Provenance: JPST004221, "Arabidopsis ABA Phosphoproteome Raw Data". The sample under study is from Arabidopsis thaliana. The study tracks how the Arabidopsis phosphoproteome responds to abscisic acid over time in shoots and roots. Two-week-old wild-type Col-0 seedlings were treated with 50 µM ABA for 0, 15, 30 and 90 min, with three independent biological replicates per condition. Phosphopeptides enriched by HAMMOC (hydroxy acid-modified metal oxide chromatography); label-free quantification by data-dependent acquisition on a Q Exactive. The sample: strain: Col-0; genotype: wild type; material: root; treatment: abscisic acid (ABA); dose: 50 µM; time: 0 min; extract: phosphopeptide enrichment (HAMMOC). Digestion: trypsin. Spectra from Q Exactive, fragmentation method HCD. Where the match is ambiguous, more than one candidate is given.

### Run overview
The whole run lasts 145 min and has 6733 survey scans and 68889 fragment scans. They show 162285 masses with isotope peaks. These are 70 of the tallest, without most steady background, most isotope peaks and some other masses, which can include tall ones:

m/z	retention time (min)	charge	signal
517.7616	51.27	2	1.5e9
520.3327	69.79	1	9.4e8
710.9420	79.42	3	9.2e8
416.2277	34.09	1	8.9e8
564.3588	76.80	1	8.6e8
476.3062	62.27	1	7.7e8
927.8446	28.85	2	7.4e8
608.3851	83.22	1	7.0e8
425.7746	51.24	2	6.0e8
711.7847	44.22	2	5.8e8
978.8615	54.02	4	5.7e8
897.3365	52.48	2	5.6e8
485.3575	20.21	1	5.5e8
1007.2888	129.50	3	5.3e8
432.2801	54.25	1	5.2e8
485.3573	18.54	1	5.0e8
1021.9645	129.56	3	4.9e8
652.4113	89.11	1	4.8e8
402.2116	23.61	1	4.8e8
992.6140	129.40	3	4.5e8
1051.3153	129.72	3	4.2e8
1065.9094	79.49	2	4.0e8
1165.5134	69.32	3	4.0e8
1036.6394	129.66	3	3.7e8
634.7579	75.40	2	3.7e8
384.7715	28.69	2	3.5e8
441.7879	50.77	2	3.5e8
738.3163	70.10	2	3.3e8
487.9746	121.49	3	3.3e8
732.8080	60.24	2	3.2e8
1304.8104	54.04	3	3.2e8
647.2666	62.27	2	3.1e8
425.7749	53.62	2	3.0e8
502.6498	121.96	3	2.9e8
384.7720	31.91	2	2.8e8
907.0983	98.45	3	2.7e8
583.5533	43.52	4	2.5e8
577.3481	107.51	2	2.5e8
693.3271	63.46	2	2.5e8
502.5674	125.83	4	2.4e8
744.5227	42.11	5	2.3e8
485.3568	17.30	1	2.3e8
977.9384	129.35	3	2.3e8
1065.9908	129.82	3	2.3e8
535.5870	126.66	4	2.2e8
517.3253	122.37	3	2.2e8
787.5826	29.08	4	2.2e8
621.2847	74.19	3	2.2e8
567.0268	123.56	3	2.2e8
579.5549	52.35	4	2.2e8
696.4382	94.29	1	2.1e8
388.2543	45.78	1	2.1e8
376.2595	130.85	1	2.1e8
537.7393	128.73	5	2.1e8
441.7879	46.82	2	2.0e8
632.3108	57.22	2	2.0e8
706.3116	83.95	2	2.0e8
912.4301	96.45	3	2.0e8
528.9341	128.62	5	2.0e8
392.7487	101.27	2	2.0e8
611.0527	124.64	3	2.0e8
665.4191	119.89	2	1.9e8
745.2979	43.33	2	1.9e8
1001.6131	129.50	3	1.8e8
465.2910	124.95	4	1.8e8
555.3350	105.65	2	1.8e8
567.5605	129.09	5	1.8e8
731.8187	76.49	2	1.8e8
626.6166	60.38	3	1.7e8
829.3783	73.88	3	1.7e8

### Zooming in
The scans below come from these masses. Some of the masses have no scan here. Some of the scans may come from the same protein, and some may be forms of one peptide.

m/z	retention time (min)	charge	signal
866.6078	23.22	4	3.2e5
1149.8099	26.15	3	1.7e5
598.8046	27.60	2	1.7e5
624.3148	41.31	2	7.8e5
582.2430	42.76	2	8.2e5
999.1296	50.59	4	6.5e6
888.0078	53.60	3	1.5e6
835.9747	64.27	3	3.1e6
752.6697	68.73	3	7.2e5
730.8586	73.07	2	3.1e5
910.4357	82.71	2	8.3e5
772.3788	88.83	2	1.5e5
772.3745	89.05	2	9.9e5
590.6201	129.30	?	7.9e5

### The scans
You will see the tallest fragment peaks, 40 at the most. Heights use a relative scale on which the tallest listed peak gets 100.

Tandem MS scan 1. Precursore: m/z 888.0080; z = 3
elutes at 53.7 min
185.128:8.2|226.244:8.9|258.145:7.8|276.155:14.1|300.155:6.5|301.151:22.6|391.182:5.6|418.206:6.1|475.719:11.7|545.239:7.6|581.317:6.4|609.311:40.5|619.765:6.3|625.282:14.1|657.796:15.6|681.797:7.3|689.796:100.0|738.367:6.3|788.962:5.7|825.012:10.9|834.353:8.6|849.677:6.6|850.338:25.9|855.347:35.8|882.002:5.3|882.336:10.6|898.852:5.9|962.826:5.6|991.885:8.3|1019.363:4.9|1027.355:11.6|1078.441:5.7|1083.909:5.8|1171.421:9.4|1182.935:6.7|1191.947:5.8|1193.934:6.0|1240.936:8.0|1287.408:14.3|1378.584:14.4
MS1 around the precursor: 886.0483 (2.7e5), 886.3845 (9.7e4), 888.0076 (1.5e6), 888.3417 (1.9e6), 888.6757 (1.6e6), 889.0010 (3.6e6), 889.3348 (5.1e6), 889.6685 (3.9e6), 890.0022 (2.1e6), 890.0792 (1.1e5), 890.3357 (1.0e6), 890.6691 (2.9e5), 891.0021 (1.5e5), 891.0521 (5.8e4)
Peak annotations:
- y2, 276.155
- y3, 391.182
- y5, 625.282
- y6, 738.367
- y16++, 1027.355
- b5, 609.311
- b7++, 418.206
- b8++, 475.719
- b10++, 619.765
- b15++, 962.826
- b16++, 1019.363
- b19++, 1193.934
- y2-H2O, 258.145
- a5, 581.317
- prec-H3PO4+++, 855.347
- prec-H2O+++, 882.002
- prec-NH3+++, 882.336
Proposed peptides:
  RDLSHPEDC(cam)QC(cam)S(ph)DEDISFDEK: 90%
Protein: Protein BCCIP homolog (At2g44510, O64885)

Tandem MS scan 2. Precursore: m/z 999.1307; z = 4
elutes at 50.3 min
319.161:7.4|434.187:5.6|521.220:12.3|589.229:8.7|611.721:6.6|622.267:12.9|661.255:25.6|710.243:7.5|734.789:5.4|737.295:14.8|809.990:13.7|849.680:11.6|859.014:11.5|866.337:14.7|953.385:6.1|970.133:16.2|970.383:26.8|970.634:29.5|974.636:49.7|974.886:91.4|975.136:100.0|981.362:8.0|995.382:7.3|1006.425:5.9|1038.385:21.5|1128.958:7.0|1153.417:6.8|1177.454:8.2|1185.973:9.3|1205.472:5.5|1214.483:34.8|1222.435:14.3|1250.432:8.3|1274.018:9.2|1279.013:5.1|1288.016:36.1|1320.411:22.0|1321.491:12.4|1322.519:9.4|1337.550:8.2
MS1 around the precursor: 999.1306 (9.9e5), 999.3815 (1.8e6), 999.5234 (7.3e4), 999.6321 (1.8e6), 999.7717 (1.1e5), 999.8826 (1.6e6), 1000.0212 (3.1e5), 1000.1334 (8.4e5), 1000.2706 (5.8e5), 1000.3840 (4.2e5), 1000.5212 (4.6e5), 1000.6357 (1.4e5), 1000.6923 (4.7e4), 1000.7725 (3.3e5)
Peak annotations:
- y3, 319.161
- y4, 434.187
- y5, 521.220
- y6, 622.267
- y7, 737.295
- y8, 866.337
- y9, 981.362
- y10, 1038.385
- y11, 1153.417
- y12, 1320.411
- y13++, 710.243
- b10, 1177.454
- b10++, 589.229
- b18++, 1006.425
- b21++, 1185.973
- b22++, 1214.483
- b22+++, 809.990
- b23++, 1288.016
- b23+++, 859.014
- b24++, 1337.550
- y12-H3PO4, 1222.435
- y12-H3PO4++, 611.721
- y13-H3PO4, 1321.491
- y13-H3PO4++, 661.255
- y14-H3PO4++, 734.789
- b22-H2O++, 1205.472
- b23-H2O++, 1279.013
- prec-H3PO4++++, 974.636
- prec-H3PO4++++ isotope, 974.886
- prec-H3PO4++++ 2nd isotope, 975.136
Proposed peptides:
  ADDQENHEHTPITAHEADEDDGFVS(ph)DGDEDTSDDGK: 90%
Protein: Glucosidase 2 subunit beta (PSL4, Q9FM96)

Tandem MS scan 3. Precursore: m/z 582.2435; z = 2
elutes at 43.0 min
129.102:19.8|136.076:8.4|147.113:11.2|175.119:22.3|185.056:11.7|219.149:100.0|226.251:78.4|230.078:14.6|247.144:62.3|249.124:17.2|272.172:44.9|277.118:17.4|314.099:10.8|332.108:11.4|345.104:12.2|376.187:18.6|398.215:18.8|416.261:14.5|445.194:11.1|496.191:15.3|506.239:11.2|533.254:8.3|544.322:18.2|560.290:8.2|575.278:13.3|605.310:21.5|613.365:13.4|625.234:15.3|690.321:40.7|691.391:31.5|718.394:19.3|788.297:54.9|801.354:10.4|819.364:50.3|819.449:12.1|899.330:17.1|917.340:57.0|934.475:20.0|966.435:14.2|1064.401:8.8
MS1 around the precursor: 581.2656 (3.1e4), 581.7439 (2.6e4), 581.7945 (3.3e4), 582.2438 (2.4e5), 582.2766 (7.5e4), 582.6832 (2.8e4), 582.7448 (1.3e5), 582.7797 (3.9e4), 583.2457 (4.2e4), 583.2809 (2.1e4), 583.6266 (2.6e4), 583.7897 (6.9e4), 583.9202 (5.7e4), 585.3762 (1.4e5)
Peak annotations:
- y1, 175.119
- y2, 272.172
- y4, 496.191
- y5, 625.234
- y6, 788.297
- y7, 917.340
- y8, 1064.401
- b2, 247.144
- b3, 376.187
- y4-H3PO4, 398.215
- y6-H3PO4, 690.321
- y7-H3PO4, 819.364
- y7-H2O, 899.330
- y8-H3PO4, 966.435
- a2, 219.149
- prec-H3PO4++, 533.254
- int FE-CO, 249.124
- int FE, 277.118
- immonium Y, 136.076
Proposed peptides:
  VFEYEGS(ph)PR: 99%
Protein: Monodehydroascorbate reductase, chloroplastic/mitochondrial (MDAR5, P92947)

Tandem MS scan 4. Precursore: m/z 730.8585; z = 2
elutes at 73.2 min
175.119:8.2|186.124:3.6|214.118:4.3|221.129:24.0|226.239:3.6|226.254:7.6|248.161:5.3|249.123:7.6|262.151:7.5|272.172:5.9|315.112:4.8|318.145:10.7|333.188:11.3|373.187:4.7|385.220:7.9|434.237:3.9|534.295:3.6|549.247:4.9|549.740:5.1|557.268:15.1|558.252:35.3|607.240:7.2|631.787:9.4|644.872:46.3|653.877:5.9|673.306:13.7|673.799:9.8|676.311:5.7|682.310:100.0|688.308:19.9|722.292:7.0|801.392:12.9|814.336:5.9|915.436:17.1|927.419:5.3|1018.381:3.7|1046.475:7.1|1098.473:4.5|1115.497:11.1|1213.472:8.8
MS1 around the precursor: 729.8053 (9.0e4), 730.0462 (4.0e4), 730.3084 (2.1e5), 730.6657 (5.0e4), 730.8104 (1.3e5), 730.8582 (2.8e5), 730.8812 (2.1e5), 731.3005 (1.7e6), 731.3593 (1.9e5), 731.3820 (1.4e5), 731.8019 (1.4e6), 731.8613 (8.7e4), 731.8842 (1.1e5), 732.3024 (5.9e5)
Peak annotations:
- y1, 175.119
- y2, 262.151
- y3, 333.188
- y4, 434.237
- y8, 814.336
- y9, 927.419
- b5, 534.295
Proposed peptides:
  YGSLIIATGC(triox)TASR: 35%
Protein: Monodehydroascorbate reductase, chloroplastic/mitochondrial (MDAR5, P92947), if the peptide is right

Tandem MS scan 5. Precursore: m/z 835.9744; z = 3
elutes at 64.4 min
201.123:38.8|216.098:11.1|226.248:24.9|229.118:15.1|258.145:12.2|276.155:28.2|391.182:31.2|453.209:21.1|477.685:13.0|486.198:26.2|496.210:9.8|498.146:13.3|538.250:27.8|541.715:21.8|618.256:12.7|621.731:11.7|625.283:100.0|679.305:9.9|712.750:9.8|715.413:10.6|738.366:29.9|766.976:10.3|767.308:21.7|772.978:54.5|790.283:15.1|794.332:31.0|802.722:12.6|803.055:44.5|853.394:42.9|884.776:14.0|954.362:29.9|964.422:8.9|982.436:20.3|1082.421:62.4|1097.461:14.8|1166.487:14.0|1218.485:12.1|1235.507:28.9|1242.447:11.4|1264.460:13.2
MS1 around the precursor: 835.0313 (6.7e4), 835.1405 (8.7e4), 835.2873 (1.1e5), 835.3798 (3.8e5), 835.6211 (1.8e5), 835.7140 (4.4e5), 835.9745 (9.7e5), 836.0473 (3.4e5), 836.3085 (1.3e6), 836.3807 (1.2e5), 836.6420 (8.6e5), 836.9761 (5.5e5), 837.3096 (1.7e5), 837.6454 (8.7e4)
Compared with scan 1, the neutral mass is about 156.10 Da lighter. Recurring here: scan 1's y2, y3, y5 and y6. Shifted by that mass, divided by the ion's charge: scan 1's b5 to 453.209 (b4 here), b10++ to 541.715 (b9++ here), b15++ to 884.776 (b14++ here).
Peak annotations:
- y2, 276.155
- y3, 391.182
- y4, 538.250
- y5, 625.283
- y6, 738.366
- y7, 853.394
- y8, 982.436
- y9, 1097.461
- y10, 1264.460
- y11++, 712.750
- b2, 229.118
- b4, 453.209
- b6, 679.305
- b7, 794.332
- b8, 954.362
- b8++, 477.685
- b9, 1082.421
- b9++, 541.715
- b10, 1242.447
- b10++, 621.731
- b14++, 884.776
- y2-H2O, 258.145
- y8-H2O, 964.422
- y10-H3PO4, 1166.487
- a2, 201.123
Proposed peptides:
  DLSHPEDC(cam)QC(cam)S(ph)DEDISFDEK: 99%
Protein: Protein BCCIP homolog (At2g44510, O64885)

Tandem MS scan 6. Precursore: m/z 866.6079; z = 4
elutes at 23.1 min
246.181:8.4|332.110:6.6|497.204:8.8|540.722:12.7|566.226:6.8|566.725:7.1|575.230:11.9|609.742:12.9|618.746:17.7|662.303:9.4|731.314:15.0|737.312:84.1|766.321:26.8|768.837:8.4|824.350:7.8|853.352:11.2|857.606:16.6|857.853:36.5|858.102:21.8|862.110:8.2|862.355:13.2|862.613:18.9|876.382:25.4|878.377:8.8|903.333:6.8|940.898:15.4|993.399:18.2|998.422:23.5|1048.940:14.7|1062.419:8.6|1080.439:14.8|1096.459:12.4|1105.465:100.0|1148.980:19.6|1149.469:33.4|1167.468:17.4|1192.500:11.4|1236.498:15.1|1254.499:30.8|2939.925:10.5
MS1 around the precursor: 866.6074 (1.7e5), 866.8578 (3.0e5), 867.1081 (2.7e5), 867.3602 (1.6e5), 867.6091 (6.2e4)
Peak annotations:
- y2, 246.181
- y14++, 768.837
- y16++, 876.382
- y17++, 940.898
- y18++, 998.422
- y19++, 1048.940
- y20++, 1105.465
- y20+++, 737.312
- y21++, 1148.980
- y21+++, 766.321
- y22++, 1192.500
- y23+++, 824.350
- b6, 662.303
- b8, 878.377
- b9, 993.399
- b9++, 497.204
- b10, 1080.439
- b10++, 540.722
- b11, 1167.468
- b12, 1254.499
- y20-H2O++, 1096.459
- b7-H2O, 731.314
- b10-H2O, 1062.419
- b11-H2O, 1149.469
- b11-H2O++, 575.230
- b12-H2O, 1236.498
- b12-H2O++, 618.746
- prec-H2O++++, 862.110
- prec-NH3++++, 862.355
- int SED, 332.110
- prec-NH3++++ isotope, 862.613
Proposed peptides:
  KEESTSSEDSSSP(ox)TDESQNDGSAEKEESDEVK: 40%
Protein: Glucosidase 2 subunit beta (PSL4, Q9FM96), if the peptide is right

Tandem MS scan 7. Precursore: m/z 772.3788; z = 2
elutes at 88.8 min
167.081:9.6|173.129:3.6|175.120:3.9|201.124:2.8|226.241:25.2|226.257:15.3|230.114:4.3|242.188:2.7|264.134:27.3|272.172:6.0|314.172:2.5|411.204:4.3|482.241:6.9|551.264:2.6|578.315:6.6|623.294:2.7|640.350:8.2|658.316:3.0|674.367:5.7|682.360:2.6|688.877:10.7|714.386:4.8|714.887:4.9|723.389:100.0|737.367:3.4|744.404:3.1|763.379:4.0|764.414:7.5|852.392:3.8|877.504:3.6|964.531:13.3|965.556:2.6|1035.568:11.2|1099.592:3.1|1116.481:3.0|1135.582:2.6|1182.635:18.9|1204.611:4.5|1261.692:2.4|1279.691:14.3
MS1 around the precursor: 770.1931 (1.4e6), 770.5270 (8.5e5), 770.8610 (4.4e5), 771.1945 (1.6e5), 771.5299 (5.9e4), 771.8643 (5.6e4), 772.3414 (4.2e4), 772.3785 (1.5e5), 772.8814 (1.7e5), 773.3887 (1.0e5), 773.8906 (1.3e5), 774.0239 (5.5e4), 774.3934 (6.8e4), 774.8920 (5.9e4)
Peak annotations:
- y6, 578.315
- y8, 764.414
- y9, 877.504
- y10, 964.531
- y11, 1035.568
- y12, 1182.635
- y13, 1279.691
- y13++, 640.350
- y14++, 688.877
- b2-H3PO4, 167.081
- b3-H3PO4, 264.134
- b4-H3PO4, 411.204
- b5-H3PO4, 482.241
- b7-H3PO4, 682.360
- prec-H3PO4++, 723.389
- int SL-CO, 173.129
- int SL, 201.124
Proposed peptides:
  S(ph)PPFASLSVSASSVK: 90%
Protein: Reactive Intermediate Deaminase A, chloroplastic (RIDA, Q94JQ4)

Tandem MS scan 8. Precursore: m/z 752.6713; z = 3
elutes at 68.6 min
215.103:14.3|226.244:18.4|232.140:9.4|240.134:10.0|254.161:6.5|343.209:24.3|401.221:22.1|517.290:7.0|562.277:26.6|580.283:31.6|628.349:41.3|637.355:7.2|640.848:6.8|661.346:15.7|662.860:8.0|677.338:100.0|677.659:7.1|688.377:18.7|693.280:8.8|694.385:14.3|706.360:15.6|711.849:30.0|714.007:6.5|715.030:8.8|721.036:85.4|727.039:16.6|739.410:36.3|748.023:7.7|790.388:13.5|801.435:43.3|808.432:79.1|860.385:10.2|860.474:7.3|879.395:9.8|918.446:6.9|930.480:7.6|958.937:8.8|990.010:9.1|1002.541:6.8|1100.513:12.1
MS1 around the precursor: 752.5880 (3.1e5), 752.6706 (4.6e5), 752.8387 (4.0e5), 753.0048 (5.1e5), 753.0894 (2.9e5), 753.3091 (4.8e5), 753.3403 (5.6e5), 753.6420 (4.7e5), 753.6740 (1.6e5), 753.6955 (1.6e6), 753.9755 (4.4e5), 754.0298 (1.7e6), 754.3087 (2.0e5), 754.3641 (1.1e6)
Peak annotations:
- y7, 801.435
- y7++, 401.221
- y8, 930.480
- b3-H2O, 240.134
Proposed peptides:
  ASVNSQDLTS(ph)DQEPESIVEK: 30%
  ASVNSQDLT(ph)SDQEPESIVEK: 15%
  ASVNS(ph)QDLTSDQEPESIVEK: 10%
  AS(ph)VNSQDLTSDQEPESIVEK: 5%
Protein: EEIG1/EHBP1 protein amino-terminal domain protein (At3g01810, Q9SGJ0), if the peptide is right

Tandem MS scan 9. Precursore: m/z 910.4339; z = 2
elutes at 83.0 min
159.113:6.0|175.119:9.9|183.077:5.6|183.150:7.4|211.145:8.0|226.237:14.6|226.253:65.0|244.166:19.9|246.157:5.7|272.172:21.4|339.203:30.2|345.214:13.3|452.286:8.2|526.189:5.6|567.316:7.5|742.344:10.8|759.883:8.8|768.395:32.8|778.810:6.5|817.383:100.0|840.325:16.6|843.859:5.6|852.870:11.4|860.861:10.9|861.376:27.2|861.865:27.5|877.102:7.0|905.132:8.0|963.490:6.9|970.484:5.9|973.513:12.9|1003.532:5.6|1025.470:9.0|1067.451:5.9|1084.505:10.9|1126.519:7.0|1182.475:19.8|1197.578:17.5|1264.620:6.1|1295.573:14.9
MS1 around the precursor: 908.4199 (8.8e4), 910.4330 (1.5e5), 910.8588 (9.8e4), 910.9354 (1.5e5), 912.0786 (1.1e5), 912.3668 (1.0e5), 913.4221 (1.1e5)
Peak annotations:
- y1, 175.119
- y2, 272.172
- y7, 840.325
- y9, 1067.451
- y10, 1182.475
- y11, 1295.573
- y14++, 817.383
- y7-H3PO4, 742.344
- y10-H3PO4, 1084.505
- y11-H3PO4, 1197.578
- y14-H3PO4++, 768.395
- a2, 159.113
- int PL-CO, 183.150
- int PL, 211.145
- int PLQ, 339.203
- int PLQI, 452.286
- int PLQID, 567.316
Proposed peptides:
  SVPLQIDNLSENAS(ph)PR: 80%
  SVPLQIDNLS(ph)ENASPR: 10%
Protein: EEIG1/EHBP1 protein amino-terminal domain protein (At3g01810, Q9SGJ0)

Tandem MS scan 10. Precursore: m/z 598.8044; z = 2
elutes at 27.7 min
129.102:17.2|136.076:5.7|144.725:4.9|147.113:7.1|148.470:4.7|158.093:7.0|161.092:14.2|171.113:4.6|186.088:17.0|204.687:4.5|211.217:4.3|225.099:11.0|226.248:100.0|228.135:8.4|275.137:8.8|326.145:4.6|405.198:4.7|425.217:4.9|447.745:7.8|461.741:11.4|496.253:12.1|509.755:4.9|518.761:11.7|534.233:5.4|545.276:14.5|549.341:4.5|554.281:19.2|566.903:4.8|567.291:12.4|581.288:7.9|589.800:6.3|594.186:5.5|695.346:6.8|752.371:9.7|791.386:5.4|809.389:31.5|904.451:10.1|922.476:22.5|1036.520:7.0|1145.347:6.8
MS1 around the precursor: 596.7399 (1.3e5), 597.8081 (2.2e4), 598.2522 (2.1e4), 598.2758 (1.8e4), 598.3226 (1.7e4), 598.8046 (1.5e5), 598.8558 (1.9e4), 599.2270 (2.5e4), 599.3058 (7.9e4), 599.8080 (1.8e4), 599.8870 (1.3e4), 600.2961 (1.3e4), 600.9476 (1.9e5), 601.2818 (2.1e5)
Peak annotations:
- y2, 161.092
- y3, 275.137
- b2, 225.099
- b3, 326.145
- b4, 425.217
- b5, 496.253
- b6, 567.291
- b7, 695.346
- b8, 752.371
- b9, 809.389
- b9++, 405.198
- b10, 922.476
- b10++, 461.741
- b11, 1036.520
- b11++, 518.761
- b12++, 554.281
- b9-H2O, 791.386
- b11-H2O++, 509.755
- b12-H2O++, 545.276
- prec-H2O++, 589.800
- int QG-CO, 158.093
- int VA, 171.113
- int QG, 186.088
- int IN, 228.135
Proposed peptides:
  SHTVAAQGGINAA: 99%
Protein: Succinate dehydrogenase [ubiquinone] flavoprotein subunit 1, mitochondrial (SDH1-1, O82663) (or a close relative)

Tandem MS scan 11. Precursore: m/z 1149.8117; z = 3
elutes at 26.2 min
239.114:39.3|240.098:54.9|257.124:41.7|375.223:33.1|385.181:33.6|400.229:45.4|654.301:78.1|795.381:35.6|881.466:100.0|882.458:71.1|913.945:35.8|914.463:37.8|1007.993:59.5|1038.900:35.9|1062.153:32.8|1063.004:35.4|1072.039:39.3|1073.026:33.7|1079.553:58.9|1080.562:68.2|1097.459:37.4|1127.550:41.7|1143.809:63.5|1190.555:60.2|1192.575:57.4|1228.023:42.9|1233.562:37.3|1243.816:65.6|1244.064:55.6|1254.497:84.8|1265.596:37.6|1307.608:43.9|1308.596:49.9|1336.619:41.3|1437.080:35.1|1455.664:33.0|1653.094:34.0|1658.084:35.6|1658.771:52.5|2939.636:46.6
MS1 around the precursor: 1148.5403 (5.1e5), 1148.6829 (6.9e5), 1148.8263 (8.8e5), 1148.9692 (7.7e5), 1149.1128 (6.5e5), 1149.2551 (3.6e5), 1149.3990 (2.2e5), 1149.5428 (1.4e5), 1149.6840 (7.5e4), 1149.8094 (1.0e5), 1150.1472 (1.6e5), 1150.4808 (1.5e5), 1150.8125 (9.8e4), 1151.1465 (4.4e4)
Peak annotations:
- y3, 375.223
- y12, 1307.608
- y12++, 654.301
- y20++, 1097.459
- y23++, 1228.023
- y27++, 1437.080
- b12, 1254.497
- y11-NH3, 1233.562
- prec-H2O+++, 1143.809
Proposed peptides:
  KEESTSSEDSSSPTDESQNDGSAEKEESDEVK: 60%
Protein: Glucosidase 2 subunit beta (PSL4, Q9FM96), if the peptide is right

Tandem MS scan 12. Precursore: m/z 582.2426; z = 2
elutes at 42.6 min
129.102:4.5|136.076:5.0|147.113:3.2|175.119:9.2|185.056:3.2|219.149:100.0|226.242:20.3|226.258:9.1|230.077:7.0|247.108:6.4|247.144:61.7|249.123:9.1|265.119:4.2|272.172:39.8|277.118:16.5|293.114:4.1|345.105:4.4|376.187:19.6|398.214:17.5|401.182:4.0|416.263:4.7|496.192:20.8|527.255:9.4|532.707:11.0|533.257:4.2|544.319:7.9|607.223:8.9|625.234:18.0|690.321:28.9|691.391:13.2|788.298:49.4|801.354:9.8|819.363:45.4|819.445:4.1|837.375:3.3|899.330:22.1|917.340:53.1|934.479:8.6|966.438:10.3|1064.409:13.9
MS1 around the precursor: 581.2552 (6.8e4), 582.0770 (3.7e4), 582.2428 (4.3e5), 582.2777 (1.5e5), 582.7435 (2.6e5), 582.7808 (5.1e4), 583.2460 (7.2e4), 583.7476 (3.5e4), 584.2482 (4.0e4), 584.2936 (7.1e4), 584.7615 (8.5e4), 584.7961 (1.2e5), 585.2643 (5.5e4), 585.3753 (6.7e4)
Same precursor as scan 3 and at about the same time. The peaks in common include scan 3's b3, y1, y2, y4, y5, y6, y7 and y8.
Peak annotations:
- y1, 175.119
- y2, 272.172
- y4, 496.192
- y5, 625.234
- y6, 788.298
- y7, 917.340
- y8, 1064.409
- y8++, 532.707
- b2, 247.144
- b3, 376.187
- y4-H3PO4, 398.214
- y5-H3PO4, 527.255
- y5-H2O, 607.223
- y6-H3PO4, 690.321
- y7-H3PO4, 819.363
- y7-H2O, 899.330
- y8-H3PO4, 966.438
- a2, 219.149
- prec-H3PO4++, 533.257
- int FE-CO, 249.123
- int EY-CO, 265.119
- int FE, 277.118
- int EY, 293.114
- immonium Y, 136.076
Proposed peptides:
  VFEYEGS(ph)PR: 99%
Protein: Monodehydroascorbate reductase, chloroplastic/mitochondrial (MDAR5, P92947)

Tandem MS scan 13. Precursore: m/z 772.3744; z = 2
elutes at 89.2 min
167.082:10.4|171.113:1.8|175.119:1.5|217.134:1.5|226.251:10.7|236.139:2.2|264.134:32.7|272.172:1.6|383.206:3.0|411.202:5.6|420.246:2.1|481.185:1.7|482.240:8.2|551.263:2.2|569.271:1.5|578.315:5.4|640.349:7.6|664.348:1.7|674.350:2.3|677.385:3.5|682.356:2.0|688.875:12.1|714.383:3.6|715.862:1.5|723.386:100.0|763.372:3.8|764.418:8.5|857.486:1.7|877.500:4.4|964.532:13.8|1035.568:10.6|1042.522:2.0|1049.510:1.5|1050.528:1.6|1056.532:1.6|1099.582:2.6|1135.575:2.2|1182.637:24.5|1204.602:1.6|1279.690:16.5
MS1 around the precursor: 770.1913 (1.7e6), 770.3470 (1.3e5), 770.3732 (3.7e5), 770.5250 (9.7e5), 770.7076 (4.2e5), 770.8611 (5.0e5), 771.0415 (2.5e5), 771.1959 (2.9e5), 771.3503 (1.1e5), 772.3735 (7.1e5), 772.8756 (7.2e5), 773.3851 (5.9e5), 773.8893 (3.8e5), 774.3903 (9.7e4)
The same precursor as scan 7 and at about the same time. Shared peaks include that scan's y8, y9, y10, y11, y12, y13, y13++ and y14++.
Peak annotations:
- y4, 420.246
- y6, 578.315
- y7, 677.385
- y8, 764.418
- y9, 877.500
- y10, 964.532
- y11, 1035.568
- y12, 1182.637
- y13, 1279.690
- y13++, 640.349
- y14++, 688.875
- b2-H3PO4, 167.082
- b3-H3PO4, 264.134
- b4-H3PO4, 411.202
- b5-H3PO4, 482.240
- b6-H3PO4, 569.271
- b7-H3PO4, 682.356
- prec-H3PO4++, 723.386
- prec-H2O++, 763.372
Proposed peptides:
  S(ph)PPFASLSVSASSVK: 99%
Protein: Reactive Intermediate Deaminase A, chloroplastic (RIDA, Q94JQ4)

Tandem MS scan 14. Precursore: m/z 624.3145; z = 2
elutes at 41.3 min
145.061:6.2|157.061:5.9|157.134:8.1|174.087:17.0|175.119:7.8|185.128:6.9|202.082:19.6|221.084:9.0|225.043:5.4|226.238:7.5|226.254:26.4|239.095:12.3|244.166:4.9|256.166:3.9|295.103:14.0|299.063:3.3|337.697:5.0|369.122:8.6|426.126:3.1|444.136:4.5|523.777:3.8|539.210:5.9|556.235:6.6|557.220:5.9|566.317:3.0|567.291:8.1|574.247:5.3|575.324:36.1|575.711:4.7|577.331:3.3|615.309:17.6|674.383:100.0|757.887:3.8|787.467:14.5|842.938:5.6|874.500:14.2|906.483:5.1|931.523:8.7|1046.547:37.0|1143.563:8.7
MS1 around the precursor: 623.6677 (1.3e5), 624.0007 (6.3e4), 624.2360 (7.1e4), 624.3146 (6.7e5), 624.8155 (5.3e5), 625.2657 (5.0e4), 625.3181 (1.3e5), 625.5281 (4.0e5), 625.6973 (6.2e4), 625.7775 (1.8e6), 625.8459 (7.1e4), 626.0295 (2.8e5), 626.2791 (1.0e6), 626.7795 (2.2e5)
Peak annotations:
- y1, 175.119
- y5, 577.331
- y6, 674.383
- y6++, 337.697
- y7, 787.467
- y8, 874.500
- y9, 931.523
- y10, 1046.547
- y10++, 523.777
- y11++, 567.291
- b2, 202.082
- b6, 574.247
- b5-NH3, 444.136
- b6-H2O, 556.235
- b6-NH3, 557.220
- a2, 174.087
- prec-H2O++, 615.309
- int GS, 145.061
Proposed peptides:
  NSN(deam)GSLPTSTIR: 99%
Protein: Succinate dehydrogenase [ubiquinone] flavoprotein subunit 1, mitochondrial (SDH1-1, O82663)

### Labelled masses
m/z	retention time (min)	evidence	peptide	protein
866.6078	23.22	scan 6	KEESTSSEDSSSP(ox)TDESQNDGSAEKEESDEVK (only a guess)	PSL4, if the peptide is right
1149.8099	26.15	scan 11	KEESTSSEDSSSPTDESQNDGSAEKEESDEVK (uncertain)	PSL4, if the peptide is right
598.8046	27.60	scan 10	SHTVAAQGGINAA	SDH1-1 (or a close relative)
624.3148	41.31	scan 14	NSN(deam)GSLPTSTIR	SDH1-1
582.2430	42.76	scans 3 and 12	VFEYEGS(ph)PR	MDAR5
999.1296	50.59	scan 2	ADDQENHEHTPITAHEADEDDGFVS(ph)DGDEDTSDDGK	PSL4
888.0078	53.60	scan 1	RDLSHPEDC(cam)QC(cam)S(ph)DEDISFDEK	At2g44510
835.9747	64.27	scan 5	DLSHPEDC(cam)QC(cam)S(ph)DEDISFDEK	At2g44510
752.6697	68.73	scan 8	ASVNSQDLTS(ph)DQEPESIVEK (only a guess)	EEIG1/EHBP1 protein amino-terminal domain protein (Q9SGJ0), if the peptide is right
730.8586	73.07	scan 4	YGSLIIATGC(triox)TASR (only a guess)	MDAR5, if the peptide is right
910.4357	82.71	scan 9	SVPLQIDNLSENAS(ph)PR (site uncertain)	EEIG1/EHBP1 protein amino-terminal domain protein (Q9SGJ0)
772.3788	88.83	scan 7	S(ph)PPFASLSVSASSVK	RIDA
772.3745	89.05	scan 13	S(ph)PPFASLSVSASSVK	RIDA
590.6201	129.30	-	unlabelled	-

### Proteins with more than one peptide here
- Scans 1 and 5: 2 peptides of Protein BCCIP homolog (At2g44510, O64885). These scans cover residues 34-54 of its 326 residues.
- Scans 10 and 14: 2 peptides of Succinate dehydrogenase [ubiquinone] flavoprotein subunit 1, mitochondrial (SDH1-1, O82663). These scans cover residues 86-98 and 491-502 of its 634 residues. 1 of the peptides could also come from a close relative.